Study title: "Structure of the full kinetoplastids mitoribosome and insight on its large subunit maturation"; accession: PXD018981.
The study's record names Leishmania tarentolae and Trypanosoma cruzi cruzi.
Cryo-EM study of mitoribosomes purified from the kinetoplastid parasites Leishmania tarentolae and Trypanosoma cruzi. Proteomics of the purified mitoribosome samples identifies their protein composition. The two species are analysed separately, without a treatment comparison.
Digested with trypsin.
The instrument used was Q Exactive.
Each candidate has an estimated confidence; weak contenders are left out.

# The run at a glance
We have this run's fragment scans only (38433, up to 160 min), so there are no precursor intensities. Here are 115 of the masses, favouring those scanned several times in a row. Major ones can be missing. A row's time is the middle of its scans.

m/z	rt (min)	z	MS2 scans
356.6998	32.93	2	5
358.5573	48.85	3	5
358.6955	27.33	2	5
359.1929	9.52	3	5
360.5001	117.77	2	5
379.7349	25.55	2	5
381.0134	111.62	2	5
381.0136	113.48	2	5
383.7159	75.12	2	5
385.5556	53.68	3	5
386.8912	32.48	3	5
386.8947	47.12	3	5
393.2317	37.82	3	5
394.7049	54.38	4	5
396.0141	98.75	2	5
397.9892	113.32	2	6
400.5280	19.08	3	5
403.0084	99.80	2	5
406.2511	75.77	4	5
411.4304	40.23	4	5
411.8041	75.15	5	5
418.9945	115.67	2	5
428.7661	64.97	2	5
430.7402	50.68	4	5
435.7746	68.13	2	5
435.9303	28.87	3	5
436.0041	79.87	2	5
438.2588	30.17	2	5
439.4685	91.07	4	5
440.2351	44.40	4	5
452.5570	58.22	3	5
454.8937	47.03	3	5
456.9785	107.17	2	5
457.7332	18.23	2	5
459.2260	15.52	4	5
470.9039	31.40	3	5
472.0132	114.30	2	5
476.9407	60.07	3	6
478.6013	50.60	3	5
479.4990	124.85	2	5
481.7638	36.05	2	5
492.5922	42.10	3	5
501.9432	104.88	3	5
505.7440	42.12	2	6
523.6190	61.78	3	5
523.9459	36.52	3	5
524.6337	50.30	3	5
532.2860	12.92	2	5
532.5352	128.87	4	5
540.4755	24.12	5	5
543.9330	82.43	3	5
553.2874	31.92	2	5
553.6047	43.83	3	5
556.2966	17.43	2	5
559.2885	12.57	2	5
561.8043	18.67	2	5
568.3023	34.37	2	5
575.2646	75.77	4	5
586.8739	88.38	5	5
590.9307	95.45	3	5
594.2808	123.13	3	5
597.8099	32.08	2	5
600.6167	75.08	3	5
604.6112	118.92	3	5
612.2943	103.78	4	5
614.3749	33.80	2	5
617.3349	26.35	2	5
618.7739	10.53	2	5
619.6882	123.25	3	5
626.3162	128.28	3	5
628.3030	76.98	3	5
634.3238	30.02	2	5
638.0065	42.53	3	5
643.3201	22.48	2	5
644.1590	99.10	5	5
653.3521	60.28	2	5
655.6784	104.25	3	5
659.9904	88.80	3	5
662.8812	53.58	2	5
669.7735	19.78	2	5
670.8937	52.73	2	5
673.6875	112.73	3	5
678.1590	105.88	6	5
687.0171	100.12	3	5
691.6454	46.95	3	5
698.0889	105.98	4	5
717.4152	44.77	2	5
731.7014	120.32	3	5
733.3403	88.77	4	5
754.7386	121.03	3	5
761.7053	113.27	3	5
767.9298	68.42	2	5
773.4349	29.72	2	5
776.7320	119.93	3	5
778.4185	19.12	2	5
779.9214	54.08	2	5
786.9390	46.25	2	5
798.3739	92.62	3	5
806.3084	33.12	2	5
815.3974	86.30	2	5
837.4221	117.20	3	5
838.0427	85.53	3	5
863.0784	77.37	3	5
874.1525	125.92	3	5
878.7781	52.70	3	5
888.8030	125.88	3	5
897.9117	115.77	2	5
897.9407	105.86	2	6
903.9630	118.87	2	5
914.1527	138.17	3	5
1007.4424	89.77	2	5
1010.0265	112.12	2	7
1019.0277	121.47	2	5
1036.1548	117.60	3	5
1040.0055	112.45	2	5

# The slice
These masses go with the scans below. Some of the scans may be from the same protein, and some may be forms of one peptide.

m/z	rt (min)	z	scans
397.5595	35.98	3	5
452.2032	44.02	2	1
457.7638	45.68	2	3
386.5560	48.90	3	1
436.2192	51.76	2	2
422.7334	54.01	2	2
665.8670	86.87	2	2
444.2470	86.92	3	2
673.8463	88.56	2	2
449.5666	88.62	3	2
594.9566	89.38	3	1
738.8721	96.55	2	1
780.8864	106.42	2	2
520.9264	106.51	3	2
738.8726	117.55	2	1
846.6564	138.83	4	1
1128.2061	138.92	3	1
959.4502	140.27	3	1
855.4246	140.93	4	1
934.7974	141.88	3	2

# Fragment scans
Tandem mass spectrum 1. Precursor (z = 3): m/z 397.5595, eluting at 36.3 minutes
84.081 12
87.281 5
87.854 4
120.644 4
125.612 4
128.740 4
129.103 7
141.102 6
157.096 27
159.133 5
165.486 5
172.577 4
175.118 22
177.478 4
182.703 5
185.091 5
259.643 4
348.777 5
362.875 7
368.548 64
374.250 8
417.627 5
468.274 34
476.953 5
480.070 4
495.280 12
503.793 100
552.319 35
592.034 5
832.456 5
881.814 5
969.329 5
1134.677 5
Likeliest peptide: SPAYREIAKR [99%]
Source protein: Uncharacterized protein (C3747_264g21, A0A2V2VJD3, Trypanosoma cruzi)
Interpreted peaks: Imm-K-NH3 at 84.08, a2 at 157.10, y1 at 175.12, b2 at 185.09, y9^3 at 368.55, y3 at 374.25, y7^2 at 468.27, y8-NH3^2 at 495.28, y8^2 at 503.79, y9^2 at 552.32

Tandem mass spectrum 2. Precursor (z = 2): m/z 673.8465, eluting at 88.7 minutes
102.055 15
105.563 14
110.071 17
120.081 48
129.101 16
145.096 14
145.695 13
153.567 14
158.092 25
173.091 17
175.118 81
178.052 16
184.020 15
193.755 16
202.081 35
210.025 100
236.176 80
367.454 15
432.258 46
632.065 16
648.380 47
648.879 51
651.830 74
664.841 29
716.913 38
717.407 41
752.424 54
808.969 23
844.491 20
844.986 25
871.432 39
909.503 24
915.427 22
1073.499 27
Likeliest peptide: TAFRFYESAVR [99%]
Source protein: Uncharacterized protein (C3747_264g21, A0A2V2VJD3, Trypanosoma cruzi)
Interpreted peaks: Imm-E at 102.06, Imm-F at 120.08, a2 at 145.10, y1-NH3 at 158.09, b2 at 173.09, y1 at 175.12, y4 at 432.26, parent-H2O^2 at 664.84, y7 at 871.43, b7 at 915.43, b9 at 1073.50

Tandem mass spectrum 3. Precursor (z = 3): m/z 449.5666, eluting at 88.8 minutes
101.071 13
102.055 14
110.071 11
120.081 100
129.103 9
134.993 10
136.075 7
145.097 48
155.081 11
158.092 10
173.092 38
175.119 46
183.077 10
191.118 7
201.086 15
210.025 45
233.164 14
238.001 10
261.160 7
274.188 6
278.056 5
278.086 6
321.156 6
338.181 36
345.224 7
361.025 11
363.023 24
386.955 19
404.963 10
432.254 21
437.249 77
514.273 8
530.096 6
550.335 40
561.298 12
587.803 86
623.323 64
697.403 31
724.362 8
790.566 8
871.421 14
The same neutral mass as scan 2, in a different charge state and at about the same time. Shared peaks include scan 2's b2, y1, y4 and y7.
Likeliest peptide: TAFRFYESAVR [99%]
Source protein: Uncharacterized protein (C3747_264g21, A0A2V2VJD3, Trypanosoma cruzi)
Interpreted peaks: Imm-E at 102.06, Imm-F at 120.08, Imm-Y at 136.08, a2 at 145.10, b2-H2O at 155.08, y1-NH3 at 158.09, b2 at 173.09, y1 at 175.12, y2 at 274.19, y3 at 345.22, y4 at 432.25, y8^2 at 514.27, y5 at 561.30, y9^2 at 587.80, b5 at 623.32, y6 at 724.36, y7 at 871.42

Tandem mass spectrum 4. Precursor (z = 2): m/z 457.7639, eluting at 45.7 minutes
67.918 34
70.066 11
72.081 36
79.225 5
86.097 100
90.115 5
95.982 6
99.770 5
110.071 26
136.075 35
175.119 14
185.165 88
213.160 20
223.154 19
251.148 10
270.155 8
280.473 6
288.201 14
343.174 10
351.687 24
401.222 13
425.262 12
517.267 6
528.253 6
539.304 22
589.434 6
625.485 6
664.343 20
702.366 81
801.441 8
Likeliest peptide: LVYNHLR [99%]
Source protein: Uncharacterized protein (C3747_264g21, A0A2V2VJD3, Trypanosoma cruzi)
Interpreted peaks: Imm-V at 72.08, Imm-L/I at 86.10, Imm-H at 110.07, Imm-Y at 136.08, y1 at 175.12, a2 at 185.17, b2 at 213.16, HL-CO internal at 223.15, HL internal at 251.15, y4^2 at 270.16, y2 at 288.20, y5-NH3^2 at 343.17, y5^2 at 351.69, y6^2 at 401.22, y3 at 425.26, YNHL internal at 528.25, y4 at 539.30, y5 at 702.37, y6 at 801.44

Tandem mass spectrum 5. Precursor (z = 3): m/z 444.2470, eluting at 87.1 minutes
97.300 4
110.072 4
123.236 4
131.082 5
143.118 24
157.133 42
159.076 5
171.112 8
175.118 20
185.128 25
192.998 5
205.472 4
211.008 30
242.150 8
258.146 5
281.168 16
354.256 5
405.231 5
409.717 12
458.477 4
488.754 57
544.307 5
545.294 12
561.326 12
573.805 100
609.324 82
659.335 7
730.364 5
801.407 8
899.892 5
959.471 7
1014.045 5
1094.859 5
Likeliest peptide: LAGISAAADVMRR [99%]
Source protein: Uncharacterized protein (C3747_264g21, A0A2V2VJD3, Trypanosoma cruzi)
Interpreted peaks: SA-CO internal at 131.08, GI-CO internal at 143.12, a2 at 157.13, SA internal at 159.08, GI internal at 171.11, y1 at 175.12, b2 at 185.13, b3 at 242.15, GIS internal at 258.15, y4^2 at 281.17, y7^2 at 409.72, y9^2 at 488.75, y4-NH3 at 544.31, y10^2 at 545.29, y4 at 561.33, y11^2 at 573.81, y12^2 at 609.32, y5-NH3 at 659.34, y6-NH3 at 730.36, y7-NH3 at 801.41, y9-NH3 at 959.47

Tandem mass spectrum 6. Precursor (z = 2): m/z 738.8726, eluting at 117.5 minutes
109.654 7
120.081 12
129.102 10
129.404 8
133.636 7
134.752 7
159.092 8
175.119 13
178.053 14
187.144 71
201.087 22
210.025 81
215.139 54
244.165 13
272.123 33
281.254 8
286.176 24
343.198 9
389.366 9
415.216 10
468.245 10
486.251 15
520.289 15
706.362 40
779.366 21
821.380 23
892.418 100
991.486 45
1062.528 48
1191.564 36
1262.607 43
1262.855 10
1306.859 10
Likeliest peptide: TLAEAVAN(deam)GEMTLR [99%]
Source protein: Uncharacterized protein (C3747_264g21, A0A2V2VJD3, Trypanosoma cruzi)
Interpreted peaks: y1 at 175.12, a2 at 187.14, AE internal at 201.09, b2 at 215.14, AEA internal at 272.12, b3 at 286.18, b4 at 415.22, b5-H2O at 468.25, b5 at 486.25, y4 at 520.29, y6 at 706.36, y7 at 821.38, y8 at 892.42, y9 at 991.49, y10 at 1062.53, y11 at 1191.56, y12 at 1262.61

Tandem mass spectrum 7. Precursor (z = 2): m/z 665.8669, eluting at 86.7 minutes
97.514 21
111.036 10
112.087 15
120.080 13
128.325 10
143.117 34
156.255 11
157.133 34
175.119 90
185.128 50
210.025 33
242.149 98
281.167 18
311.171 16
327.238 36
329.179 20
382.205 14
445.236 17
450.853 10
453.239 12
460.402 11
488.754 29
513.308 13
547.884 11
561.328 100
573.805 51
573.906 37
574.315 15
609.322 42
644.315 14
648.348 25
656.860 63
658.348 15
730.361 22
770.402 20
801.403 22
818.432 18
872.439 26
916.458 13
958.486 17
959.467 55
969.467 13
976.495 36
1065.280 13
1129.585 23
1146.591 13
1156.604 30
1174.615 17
Same neutral mass as scan 5, at another charge and at about the same time. Recurring here: scan 5's b2, b3, y1, y4, y9^2, y11^2 and y12^2.
Likeliest peptide: LAGISAAADVMRR [99%]
Source protein: Uncharacterized protein (C3747_264g21, A0A2V2VJD3, Trypanosoma cruzi)
Interpreted peaks: Imm-R-NH3 at 112.09, a2 at 157.13, y1 at 175.12, b2 at 185.13, b3 at 242.15, AGIS internal at 329.18, y8^2 at 445.24, y9^2 at 488.75, b6 at 513.31, y4 at 561.33, y11^2 at 573.81, y12^2 at 609.32, parent-H2O^2 at 656.86, y5-H2O at 658.35, y6-NH3 at 730.36, b9 at 770.40, y7-NH3 at 801.40, y7 at 818.43, y8-NH3 at 872.44, y9-H2O at 958.49, y9-NH3 at 959.47, y9 at 976.50, y11-NH3 at 1129.59, y11 at 1146.59, b12 at 1156.60

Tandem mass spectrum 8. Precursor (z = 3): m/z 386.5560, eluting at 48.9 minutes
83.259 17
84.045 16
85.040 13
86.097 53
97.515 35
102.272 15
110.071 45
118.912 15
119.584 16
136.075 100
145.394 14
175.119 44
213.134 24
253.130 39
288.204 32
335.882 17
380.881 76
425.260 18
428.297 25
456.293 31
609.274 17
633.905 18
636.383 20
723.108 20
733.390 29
Against scan 4, the neutral mass is about 243.13 Da heavier. Recurring here: that scan's y1, y2 and y3. Shifted by that mass: that scan's b2 to 456.29 (b4 here).
Likeliest peptide: SRLVYNHLR [55%]
Source protein: Uncharacterized protein (C3747_264g21, A0A2V2VJD3, Trypanosoma cruzi), if the peptide is right
Interpreted peaks: Imm-L/I at 86.10, Imm-H at 110.07, Imm-Y at 136.08, y1 at 175.12, y3^2 at 213.13, y2 at 288.20, parent-NH3^3 at 380.88, y3 at 425.26, a4 at 428.30, b4 at 456.29, b6 at 733.39

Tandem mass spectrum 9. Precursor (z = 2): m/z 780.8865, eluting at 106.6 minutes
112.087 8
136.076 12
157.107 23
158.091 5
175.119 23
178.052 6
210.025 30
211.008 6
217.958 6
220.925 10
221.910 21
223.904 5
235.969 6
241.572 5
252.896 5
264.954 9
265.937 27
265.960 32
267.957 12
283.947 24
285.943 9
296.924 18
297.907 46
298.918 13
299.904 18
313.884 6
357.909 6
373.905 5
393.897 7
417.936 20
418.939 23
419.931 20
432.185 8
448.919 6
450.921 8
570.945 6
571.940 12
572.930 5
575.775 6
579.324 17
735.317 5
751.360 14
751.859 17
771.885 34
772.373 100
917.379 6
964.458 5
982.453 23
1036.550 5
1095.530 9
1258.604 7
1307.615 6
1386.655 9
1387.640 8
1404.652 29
Likeliest peptide: RPMASYFELYQR [99%]
Source protein: Uncharacterized protein (C3747_264g21, A0A2V2VJD3, Trypanosoma cruzi)
Interpreted peaks: Imm-R-NH3 at 112.09, Imm-Y at 136.08, y1-H2O at 157.11, y1-NH3 at 158.09, y1 at 175.12, y4 at 579.32, parent-H2O^2 at 771.89, parent-NH3^2 at 772.37, b8 at 982.45, b9 at 1095.53, b10 at 1258.60, y10 at 1307.62, b11 at 1386.66, y11-NH3 at 1387.64, y11 at 1404.65

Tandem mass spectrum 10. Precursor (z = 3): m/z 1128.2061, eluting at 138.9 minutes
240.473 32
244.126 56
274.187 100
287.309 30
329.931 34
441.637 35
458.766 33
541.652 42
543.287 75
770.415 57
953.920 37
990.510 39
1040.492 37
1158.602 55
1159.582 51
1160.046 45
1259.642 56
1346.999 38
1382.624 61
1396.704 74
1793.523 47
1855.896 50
Likeliest peptide: VYDKLSENDDTFVWLC(cam)HTAMSVLNPGDVR as its M+1 isotope [70%]; VYDKLSEN(deam)DDTFVWLC(cam)HTAMSVLNPGDVR [20%]
The extra dalton could be deamidation or an isotope peak.
Source protein: Uncharacterized protein (C3747_264g21, A0A2V2VJD3, Trypanosoma cruzi)
Interpreted peaks, taking the likeliest candidate: y2 at 274.19, y5 at 543.29, y7 at 770.42, y27^3 at 1040.49, y11 at 1158.60, y12 at 1259.64, y13 at 1396.70, y16 at 1855.90

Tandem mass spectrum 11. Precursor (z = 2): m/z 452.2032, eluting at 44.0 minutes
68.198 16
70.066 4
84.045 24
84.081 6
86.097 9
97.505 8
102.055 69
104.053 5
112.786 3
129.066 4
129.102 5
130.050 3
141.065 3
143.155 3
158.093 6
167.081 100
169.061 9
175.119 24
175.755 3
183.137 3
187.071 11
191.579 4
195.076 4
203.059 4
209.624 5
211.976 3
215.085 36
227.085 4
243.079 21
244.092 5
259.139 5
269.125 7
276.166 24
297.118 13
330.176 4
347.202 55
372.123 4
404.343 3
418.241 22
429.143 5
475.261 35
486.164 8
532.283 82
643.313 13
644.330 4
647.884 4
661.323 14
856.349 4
Likeliest peptide: (pyro)-QMEGGAATR [99%]
Source protein: Uncharacterized protein (C3747_264g21, A0A2V2VJD3, Trypanosoma cruzi)
Interpreted peaks: a1 at 84.05, Imm-E at 102.06, Imm-M at 104.05, GA internal at 129.07, y1-NH3 at 158.09, EG-H2O internal at 169.06, y1 at 175.12, EG internal at 187.07, y4^2 at 209.62, a2 at 215.09, b2 at 243.08, EGG internal at 244.09, y2-NH3 at 259.14, y2 at 276.17, y3-NH3 at 330.18, y3 at 347.20, b3 at 372.12, y4 at 418.24, b4 at 429.14, y5 at 475.26, b5 at 486.16, y6 at 532.28, y7-H2O at 643.31, y7 at 661.32

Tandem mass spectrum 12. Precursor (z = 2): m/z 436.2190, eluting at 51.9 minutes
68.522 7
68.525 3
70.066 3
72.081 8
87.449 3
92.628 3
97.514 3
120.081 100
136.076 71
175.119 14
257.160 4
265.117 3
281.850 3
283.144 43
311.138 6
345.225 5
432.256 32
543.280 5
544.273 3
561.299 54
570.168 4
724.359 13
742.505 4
Against scan 3, this peptide measures about 475.25 Da lighter. The peaks in common include that scan's y1, y3, y4, y5 and y6.
Likeliest peptide: FYESAVR [99%]
Source protein: Uncharacterized protein (C3747_264g21, A0A2V2VJD3, Trypanosoma cruzi)
Interpreted peaks: Imm-V at 72.08, Imm-F at 120.08, Imm-Y at 136.08, y1 at 175.12, y2-NH3 at 257.16, a2 at 283.14, b2 at 311.14, y3 at 345.23, y4 at 432.26, y5-NH3 at 544.27, y5 at 561.30, y6 at 724.36

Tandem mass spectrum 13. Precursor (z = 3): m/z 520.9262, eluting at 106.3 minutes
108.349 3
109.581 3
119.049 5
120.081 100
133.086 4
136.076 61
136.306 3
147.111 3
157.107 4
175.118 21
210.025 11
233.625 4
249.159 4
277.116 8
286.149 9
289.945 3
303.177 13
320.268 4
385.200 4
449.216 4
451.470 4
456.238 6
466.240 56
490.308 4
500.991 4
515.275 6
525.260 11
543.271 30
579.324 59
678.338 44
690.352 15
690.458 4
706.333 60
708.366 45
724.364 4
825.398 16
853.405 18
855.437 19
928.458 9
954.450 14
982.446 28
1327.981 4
Same neutral mass as scan 9, in a different charge state and at about the same time. Shared peaks include scan 9's b8, y1 and y4.
Likeliest peptide: RPMASYFELYQR [99%]
Source protein: Uncharacterized protein (C3747_264g21, A0A2V2VJD3, Trypanosoma cruzi)
Interpreted peaks: Imm-F at 120.08, Imm-Y at 136.08, y1-H2O at 157.11, y1 at 175.12, y3^2 at 233.63, FE internal at 277.12, y2-NH3 at 286.15, y2 at 303.18, b3 at 385.20, y3-NH3 at 449.22, b4 at 456.24, y3 at 466.24, a5 at 515.28, b5-H2O at 525.26, b5 at 543.27, y4 at 579.32, a6 at 678.34, y5-H2O at 690.35, b6 at 706.33, y5 at 708.37, b7 at 853.41, y6 at 855.44, a8 at 954.45, b8 at 982.45

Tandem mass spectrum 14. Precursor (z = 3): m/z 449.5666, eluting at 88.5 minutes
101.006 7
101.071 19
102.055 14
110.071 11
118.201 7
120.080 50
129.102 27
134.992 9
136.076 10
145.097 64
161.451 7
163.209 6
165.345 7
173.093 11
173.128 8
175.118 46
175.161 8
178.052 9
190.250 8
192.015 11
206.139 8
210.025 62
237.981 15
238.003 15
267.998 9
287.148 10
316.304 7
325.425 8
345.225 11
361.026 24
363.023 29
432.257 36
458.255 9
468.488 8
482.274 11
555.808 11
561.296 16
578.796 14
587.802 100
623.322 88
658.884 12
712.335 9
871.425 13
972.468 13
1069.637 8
Same precursor as scan 3 and at about the same time. Recurring here: scan 3's b2, b5, y1, y3, y4, y5, y7 and y9^2.
Likeliest peptide: TAFRFYESAVR [99%]
Source protein: Uncharacterized protein (C3747_264g21, A0A2V2VJD3, Trypanosoma cruzi)
Interpreted peaks: Imm-E at 102.06, Imm-F at 120.08, Imm-Y at 136.08, a2 at 145.10, b2 at 173.09, y1 at 175.12, y3 at 345.23, y4 at 432.26, b4-H2O at 458.26, y5 at 561.30, y9-H2O^2 at 578.80, y9^2 at 587.80, b5 at 623.32, y7 at 871.43

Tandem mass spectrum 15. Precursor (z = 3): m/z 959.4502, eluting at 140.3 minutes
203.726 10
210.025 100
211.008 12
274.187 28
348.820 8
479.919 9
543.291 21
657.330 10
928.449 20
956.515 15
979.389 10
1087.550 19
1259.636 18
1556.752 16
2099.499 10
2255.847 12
Likeliest peptide: LSENDDTFVWLC(cam)HTAMSVLNPGDVR [90%]
Source protein: Uncharacterized protein (C3747_264g21, A0A2V2VJD3, Trypanosoma cruzi)
Interpreted peaks: y2 at 274.19, y5 at 543.29, y6 at 657.33, y16^2 at 928.45, y9 at 956.52, y10 at 1087.55, y12 at 1259.64

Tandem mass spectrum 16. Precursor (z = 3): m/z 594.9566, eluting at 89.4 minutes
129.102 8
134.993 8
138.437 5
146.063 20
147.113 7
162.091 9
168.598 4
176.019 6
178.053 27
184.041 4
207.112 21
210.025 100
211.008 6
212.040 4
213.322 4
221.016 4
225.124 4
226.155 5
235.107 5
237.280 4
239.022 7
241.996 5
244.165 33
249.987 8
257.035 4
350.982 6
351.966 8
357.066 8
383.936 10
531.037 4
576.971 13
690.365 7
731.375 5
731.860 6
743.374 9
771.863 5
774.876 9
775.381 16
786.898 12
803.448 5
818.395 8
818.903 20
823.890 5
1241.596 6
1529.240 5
Likeliest peptide: FSSGGEAMREVQM(ox)IPK [40%]; FSSGGEAM(ox)REVQMIPK [25%]; FSSGGEAM(ox)REVQMLPK [25%]
Source protein: Uncharacterized protein (C3747_264g21, A0A2V2VJD3, Trypanosoma cruzi)
Interpreted peaks, taking the likeliest candidate: y1-H2O at 129.10, y1 at 147.11, a2 at 207.11, y2-H2O at 226.16, b2 at 235.11, y2 at 244.17, y14^2 at 774.88, y14^2 M+1 at 775.38, y15^2 at 818.40

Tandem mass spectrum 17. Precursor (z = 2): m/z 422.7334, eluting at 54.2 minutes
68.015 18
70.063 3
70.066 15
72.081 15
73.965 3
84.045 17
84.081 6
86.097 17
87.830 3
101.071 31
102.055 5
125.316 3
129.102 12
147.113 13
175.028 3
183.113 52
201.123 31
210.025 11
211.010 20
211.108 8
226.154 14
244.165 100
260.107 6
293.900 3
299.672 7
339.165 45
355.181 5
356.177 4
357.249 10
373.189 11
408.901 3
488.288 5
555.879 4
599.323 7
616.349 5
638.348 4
Likeliest peptide: EVQMIPK [50%]; EVQMLPK [50%]
I/L variants: identical fragment masses.
Source protein: Uncharacterized protein (C3747_264g21, A0A2V2VJD3, Trypanosoma cruzi)
Interpreted peaks, taking the likeliest candidate: Imm-P at 70.07, Imm-V at 72.08, Imm-E-H2O at 84.05, Imm-K-NH3 at 84.08, Imm-L/I at 86.10, Imm-Q at 101.07, a1 at 102.06, y1-H2O at 129.10, y1 at 147.11, a2 at 201.12, b2-H2O at 211.11, y2-H2O at 226.15, y2 at 244.17, QM internal at 260.11, b3-H2O at 339.17, y3 at 357.25, QMI internal at 373.19, y4 at 488.29, y5-NH3 at 599.32, y5 at 616.35

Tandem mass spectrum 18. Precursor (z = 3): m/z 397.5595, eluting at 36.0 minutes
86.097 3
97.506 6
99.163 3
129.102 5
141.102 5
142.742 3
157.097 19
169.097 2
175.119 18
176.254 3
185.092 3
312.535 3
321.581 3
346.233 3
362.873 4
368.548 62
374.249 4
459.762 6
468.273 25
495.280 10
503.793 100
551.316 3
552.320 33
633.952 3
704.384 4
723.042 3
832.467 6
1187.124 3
The same precursor as scan 1 and at about the same time. The peaks in common include that scan's b2, y1, y3, y7^2, y8^2, y9^2 and y9^3.
Likeliest peptide: SPAYREIAKR [99%]
Source protein: Uncharacterized protein (C3747_264g21, A0A2V2VJD3, Trypanosoma cruzi)
Interpreted peaks: Imm-L/I at 86.10, PA-CO internal at 141.10, a2 at 157.10, PA internal at 169.10, y1 at 175.12, b2 at 185.09, y9^3 at 368.55, y3 at 374.25, y7-NH3^2 at 459.76, y7^2 at 468.27, y8-NH3^2 at 495.28, y8^2 at 503.79, y9^2 at 552.32

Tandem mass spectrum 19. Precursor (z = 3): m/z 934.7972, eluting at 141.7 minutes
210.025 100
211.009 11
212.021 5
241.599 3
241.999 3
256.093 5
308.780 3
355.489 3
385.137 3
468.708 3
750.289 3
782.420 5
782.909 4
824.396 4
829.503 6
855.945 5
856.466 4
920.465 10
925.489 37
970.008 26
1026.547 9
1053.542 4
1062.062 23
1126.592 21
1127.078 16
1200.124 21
Likeliest peptide: GDTEFEALVEFIQGASYDQLISGRR as its M+1 isotope [90%]
Source protein: Uncharacterized protein (C3747_264g21, A0A2V2VJD3, Trypanosoma cruzi)
Interpreted peaks: b3-H2O at 256.09, b4-H2O at 385.14, b7 at 750.29, y14^2 at 782.42, y7 at 829.50, y15^2 at 855.95, y16^2 at 920.47, y17^2 at 970.01, y18^2 at 1026.55, y19-NH3^2 at 1053.54, y19^2 at 1062.06, y20^2 at 1126.59, y21^2 at 1200.12

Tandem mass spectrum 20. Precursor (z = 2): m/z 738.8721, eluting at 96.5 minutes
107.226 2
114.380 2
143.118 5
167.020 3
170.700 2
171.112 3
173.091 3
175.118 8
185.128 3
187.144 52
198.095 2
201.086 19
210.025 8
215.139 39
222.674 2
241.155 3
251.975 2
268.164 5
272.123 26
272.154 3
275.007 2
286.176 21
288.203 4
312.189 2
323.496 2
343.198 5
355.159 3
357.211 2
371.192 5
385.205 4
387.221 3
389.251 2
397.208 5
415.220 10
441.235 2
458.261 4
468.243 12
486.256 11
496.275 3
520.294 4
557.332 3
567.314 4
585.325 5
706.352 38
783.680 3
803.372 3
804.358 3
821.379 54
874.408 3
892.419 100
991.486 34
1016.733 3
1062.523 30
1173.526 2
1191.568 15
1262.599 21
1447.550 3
Same precursor as scan 6, but 21 min earlier. Recurring here: that scan's y4, y6, y7, y8, y9, y10, y11 and y12.
Likeliest peptide: TLAEAVAN(deam)GEMTLR [99%]
Source protein: Uncharacterized protein (C3747_264g21, A0A2V2VJD3, Trypanosoma cruzi)
Interpreted peaks: AV-CO internal at 143.12, AV internal at 171.11, AE-CO internal at 173.09, y1 at 175.12, LA internal at 185.13, a2 at 187.14, AE internal at 201.09, b2 at 215.14, b3-H2O at 268.16, AEA internal at 272.12, b3 at 286.18, y2 at 288.20, AEAV internal at 371.19, LAEA internal at 385.21, a4 at 387.22, y3 at 389.25, b4-H2O at 397.21, b4 at 415.22, a5 at 458.26, b5-H2O at 468.24, b5 at 486.26, y4 at 520.29, a6 at 557.33, b6-H2O at 567.31, b6 at 585.33, y6 at 706.35, y7-H2O at 803.37, y7-NH3 at 804.36, y7 at 821.38, y8-H2O at 874.41, y8 at 892.42, y9 at 991.49, y10 at 1062.52, y11 at 1191.57, y12 at 1262.60

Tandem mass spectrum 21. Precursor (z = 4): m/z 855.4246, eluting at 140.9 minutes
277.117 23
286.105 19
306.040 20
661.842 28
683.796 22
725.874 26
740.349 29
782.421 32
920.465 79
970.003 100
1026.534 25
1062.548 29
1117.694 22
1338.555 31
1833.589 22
Likeliest peptide: ELMSRGDTEFEALVEFIQGASYDQLISGRR as its M+1 isotope [45%]; ELM(ox)ARGDTEFEALVEFIQGASYDQLISGRR as its M+1 isotope [15%]
Another sequence also explains some of the peaks.
Source protein: Uncharacterized protein (C3747_264g21, A0A2V2VJD3, Trypanosoma cruzi), if the peptide is right
Interpreted peaks, taking the likeliest candidate: EF internal at 277.12, y12^2 at 661.84, b12^2 at 683.80, y13^2 at 725.87, b13^2 at 740.35, y14^2 at 782.42, y16^2 at 920.47, y17^2 at 970.00, y18^2 at 1026.53

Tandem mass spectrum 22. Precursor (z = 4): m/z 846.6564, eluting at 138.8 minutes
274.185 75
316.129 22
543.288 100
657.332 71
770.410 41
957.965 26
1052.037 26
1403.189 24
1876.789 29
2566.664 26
Likeliest peptide: VYDKLSENDDTFVWLC(cam)HTAMSVLNPGDVR as its M+2 isotope [60%]
Source protein: Uncharacterized protein (C3747_264g21, A0A2V2VJD3, Trypanosoma cruzi), if the peptide is right
Interpreted peaks: y2 at 274.19, y5 at 543.29, y6 at 657.33, y7 at 770.41

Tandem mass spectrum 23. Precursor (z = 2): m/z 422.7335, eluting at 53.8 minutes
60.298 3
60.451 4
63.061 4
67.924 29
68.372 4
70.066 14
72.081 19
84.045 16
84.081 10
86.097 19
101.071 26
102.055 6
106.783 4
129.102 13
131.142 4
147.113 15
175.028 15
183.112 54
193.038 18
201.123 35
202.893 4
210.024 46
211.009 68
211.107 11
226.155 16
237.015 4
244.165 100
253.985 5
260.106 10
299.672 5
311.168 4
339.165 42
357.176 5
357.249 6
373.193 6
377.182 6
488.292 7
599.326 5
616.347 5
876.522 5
Likeliest peptide: EVQMIPK [50%]; EVQMLPK [50%]
I/L variants: identical fragment masses.
Source protein: Uncharacterized protein (C3747_264g21, A0A2V2VJD3, Trypanosoma cruzi)
Interpreted peaks, taking the likeliest candidate: Imm-P at 70.07, Imm-V at 72.08, Imm-E-H2O at 84.05, Imm-K-NH3 at 84.08, Imm-L/I at 86.10, Imm-Q at 101.07, a1 at 102.06, y1-H2O at 129.10, y1 at 147.11, a2 at 201.12, b2-H2O at 211.11, y2-H2O at 226.16, y2 at 244.17, QM internal at 260.11, b3-H2O at 339.17, b3 at 357.18, y3 at 357.25, QMI internal at 373.19, y4 at 488.29, y5-NH3 at 599.33, y5 at 616.35

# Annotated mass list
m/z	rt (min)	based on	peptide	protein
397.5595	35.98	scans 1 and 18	SPAYREIAKR	Uncharacterized protein (A0A2V2VJD3)
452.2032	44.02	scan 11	(pyro)-QMEGGAATR	Uncharacterized protein (A0A2V2VJD3)
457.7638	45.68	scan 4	LVYNHLR	Uncharacterized protein (A0A2V2VJD3)
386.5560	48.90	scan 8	SRLVYNHLR (uncertain)	Uncharacterized protein (A0A2V2VJD3), if the peptide is right
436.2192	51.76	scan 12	FYESAVR	Uncharacterized protein (A0A2V2VJD3)
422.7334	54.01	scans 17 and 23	EVQMIPK (I or L uncertain)	Uncharacterized protein (A0A2V2VJD3)
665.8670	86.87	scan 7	LAGISAAADVMRR	Uncharacterized protein (A0A2V2VJD3)
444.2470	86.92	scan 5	LAGISAAADVMRR	Uncharacterized protein (A0A2V2VJD3)
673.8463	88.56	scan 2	TAFRFYESAVR	Uncharacterized protein (A0A2V2VJD3)
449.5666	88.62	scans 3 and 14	TAFRFYESAVR	Uncharacterized protein (A0A2V2VJD3)
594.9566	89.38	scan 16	FSSGGEAMREVQM(ox)IPK (site uncertain)	Uncharacterized protein (A0A2V2VJD3)
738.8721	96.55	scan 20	TLAEAVAN(deam)GEMTLR	Uncharacterized protein (A0A2V2VJD3)
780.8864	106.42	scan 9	RPMASYFELYQR	Uncharacterized protein (A0A2V2VJD3)
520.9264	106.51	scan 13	RPMASYFELYQR	Uncharacterized protein (A0A2V2VJD3)
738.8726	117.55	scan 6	TLAEAVAN(deam)GEMTLR	Uncharacterized protein (A0A2V2VJD3)
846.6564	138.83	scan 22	VYDKLSENDDTFVWLC(cam)HTAMSVLNPGDVR as its M+2 isotope (uncertain)	Uncharacterized protein (A0A2V2VJD3), if the peptide is right
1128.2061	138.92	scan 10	VYDKLSENDDTFVWLC(cam)HTAMSVLNPGDVR as its M+1 isotope (uncertain)	Uncharacterized protein (A0A2V2VJD3)
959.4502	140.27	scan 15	LSENDDTFVWLC(cam)HTAMSVLNPGDVR	Uncharacterized protein (A0A2V2VJD3)
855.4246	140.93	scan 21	ELMSRGDTEFEALVEFIQGASYDQLISGRR as its M+1 isotope (only a guess)	Uncharacterized protein (A0A2V2VJD3), if the peptide is right
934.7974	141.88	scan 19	GDTEFEALVEFIQGASYDQLISGRR as its M+1 isotope	Uncharacterized protein (A0A2V2VJD3)

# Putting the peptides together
- Scans 1, 2, 3, 4, 5, 6, 7, 9, 10, 11, 12, 13, 14, 15, 16, 17, 18, 19, 20 and 23: 13 peptides of Uncharacterized protein (C3747_264g21, A0A2V2VJD3, Trypanosoma cruzi). These scans cover residues 52-67, 82-106, 110-138, 141-204 and 210-221 of its 308 residues. Scans 8, 21 and 22 may belong here too.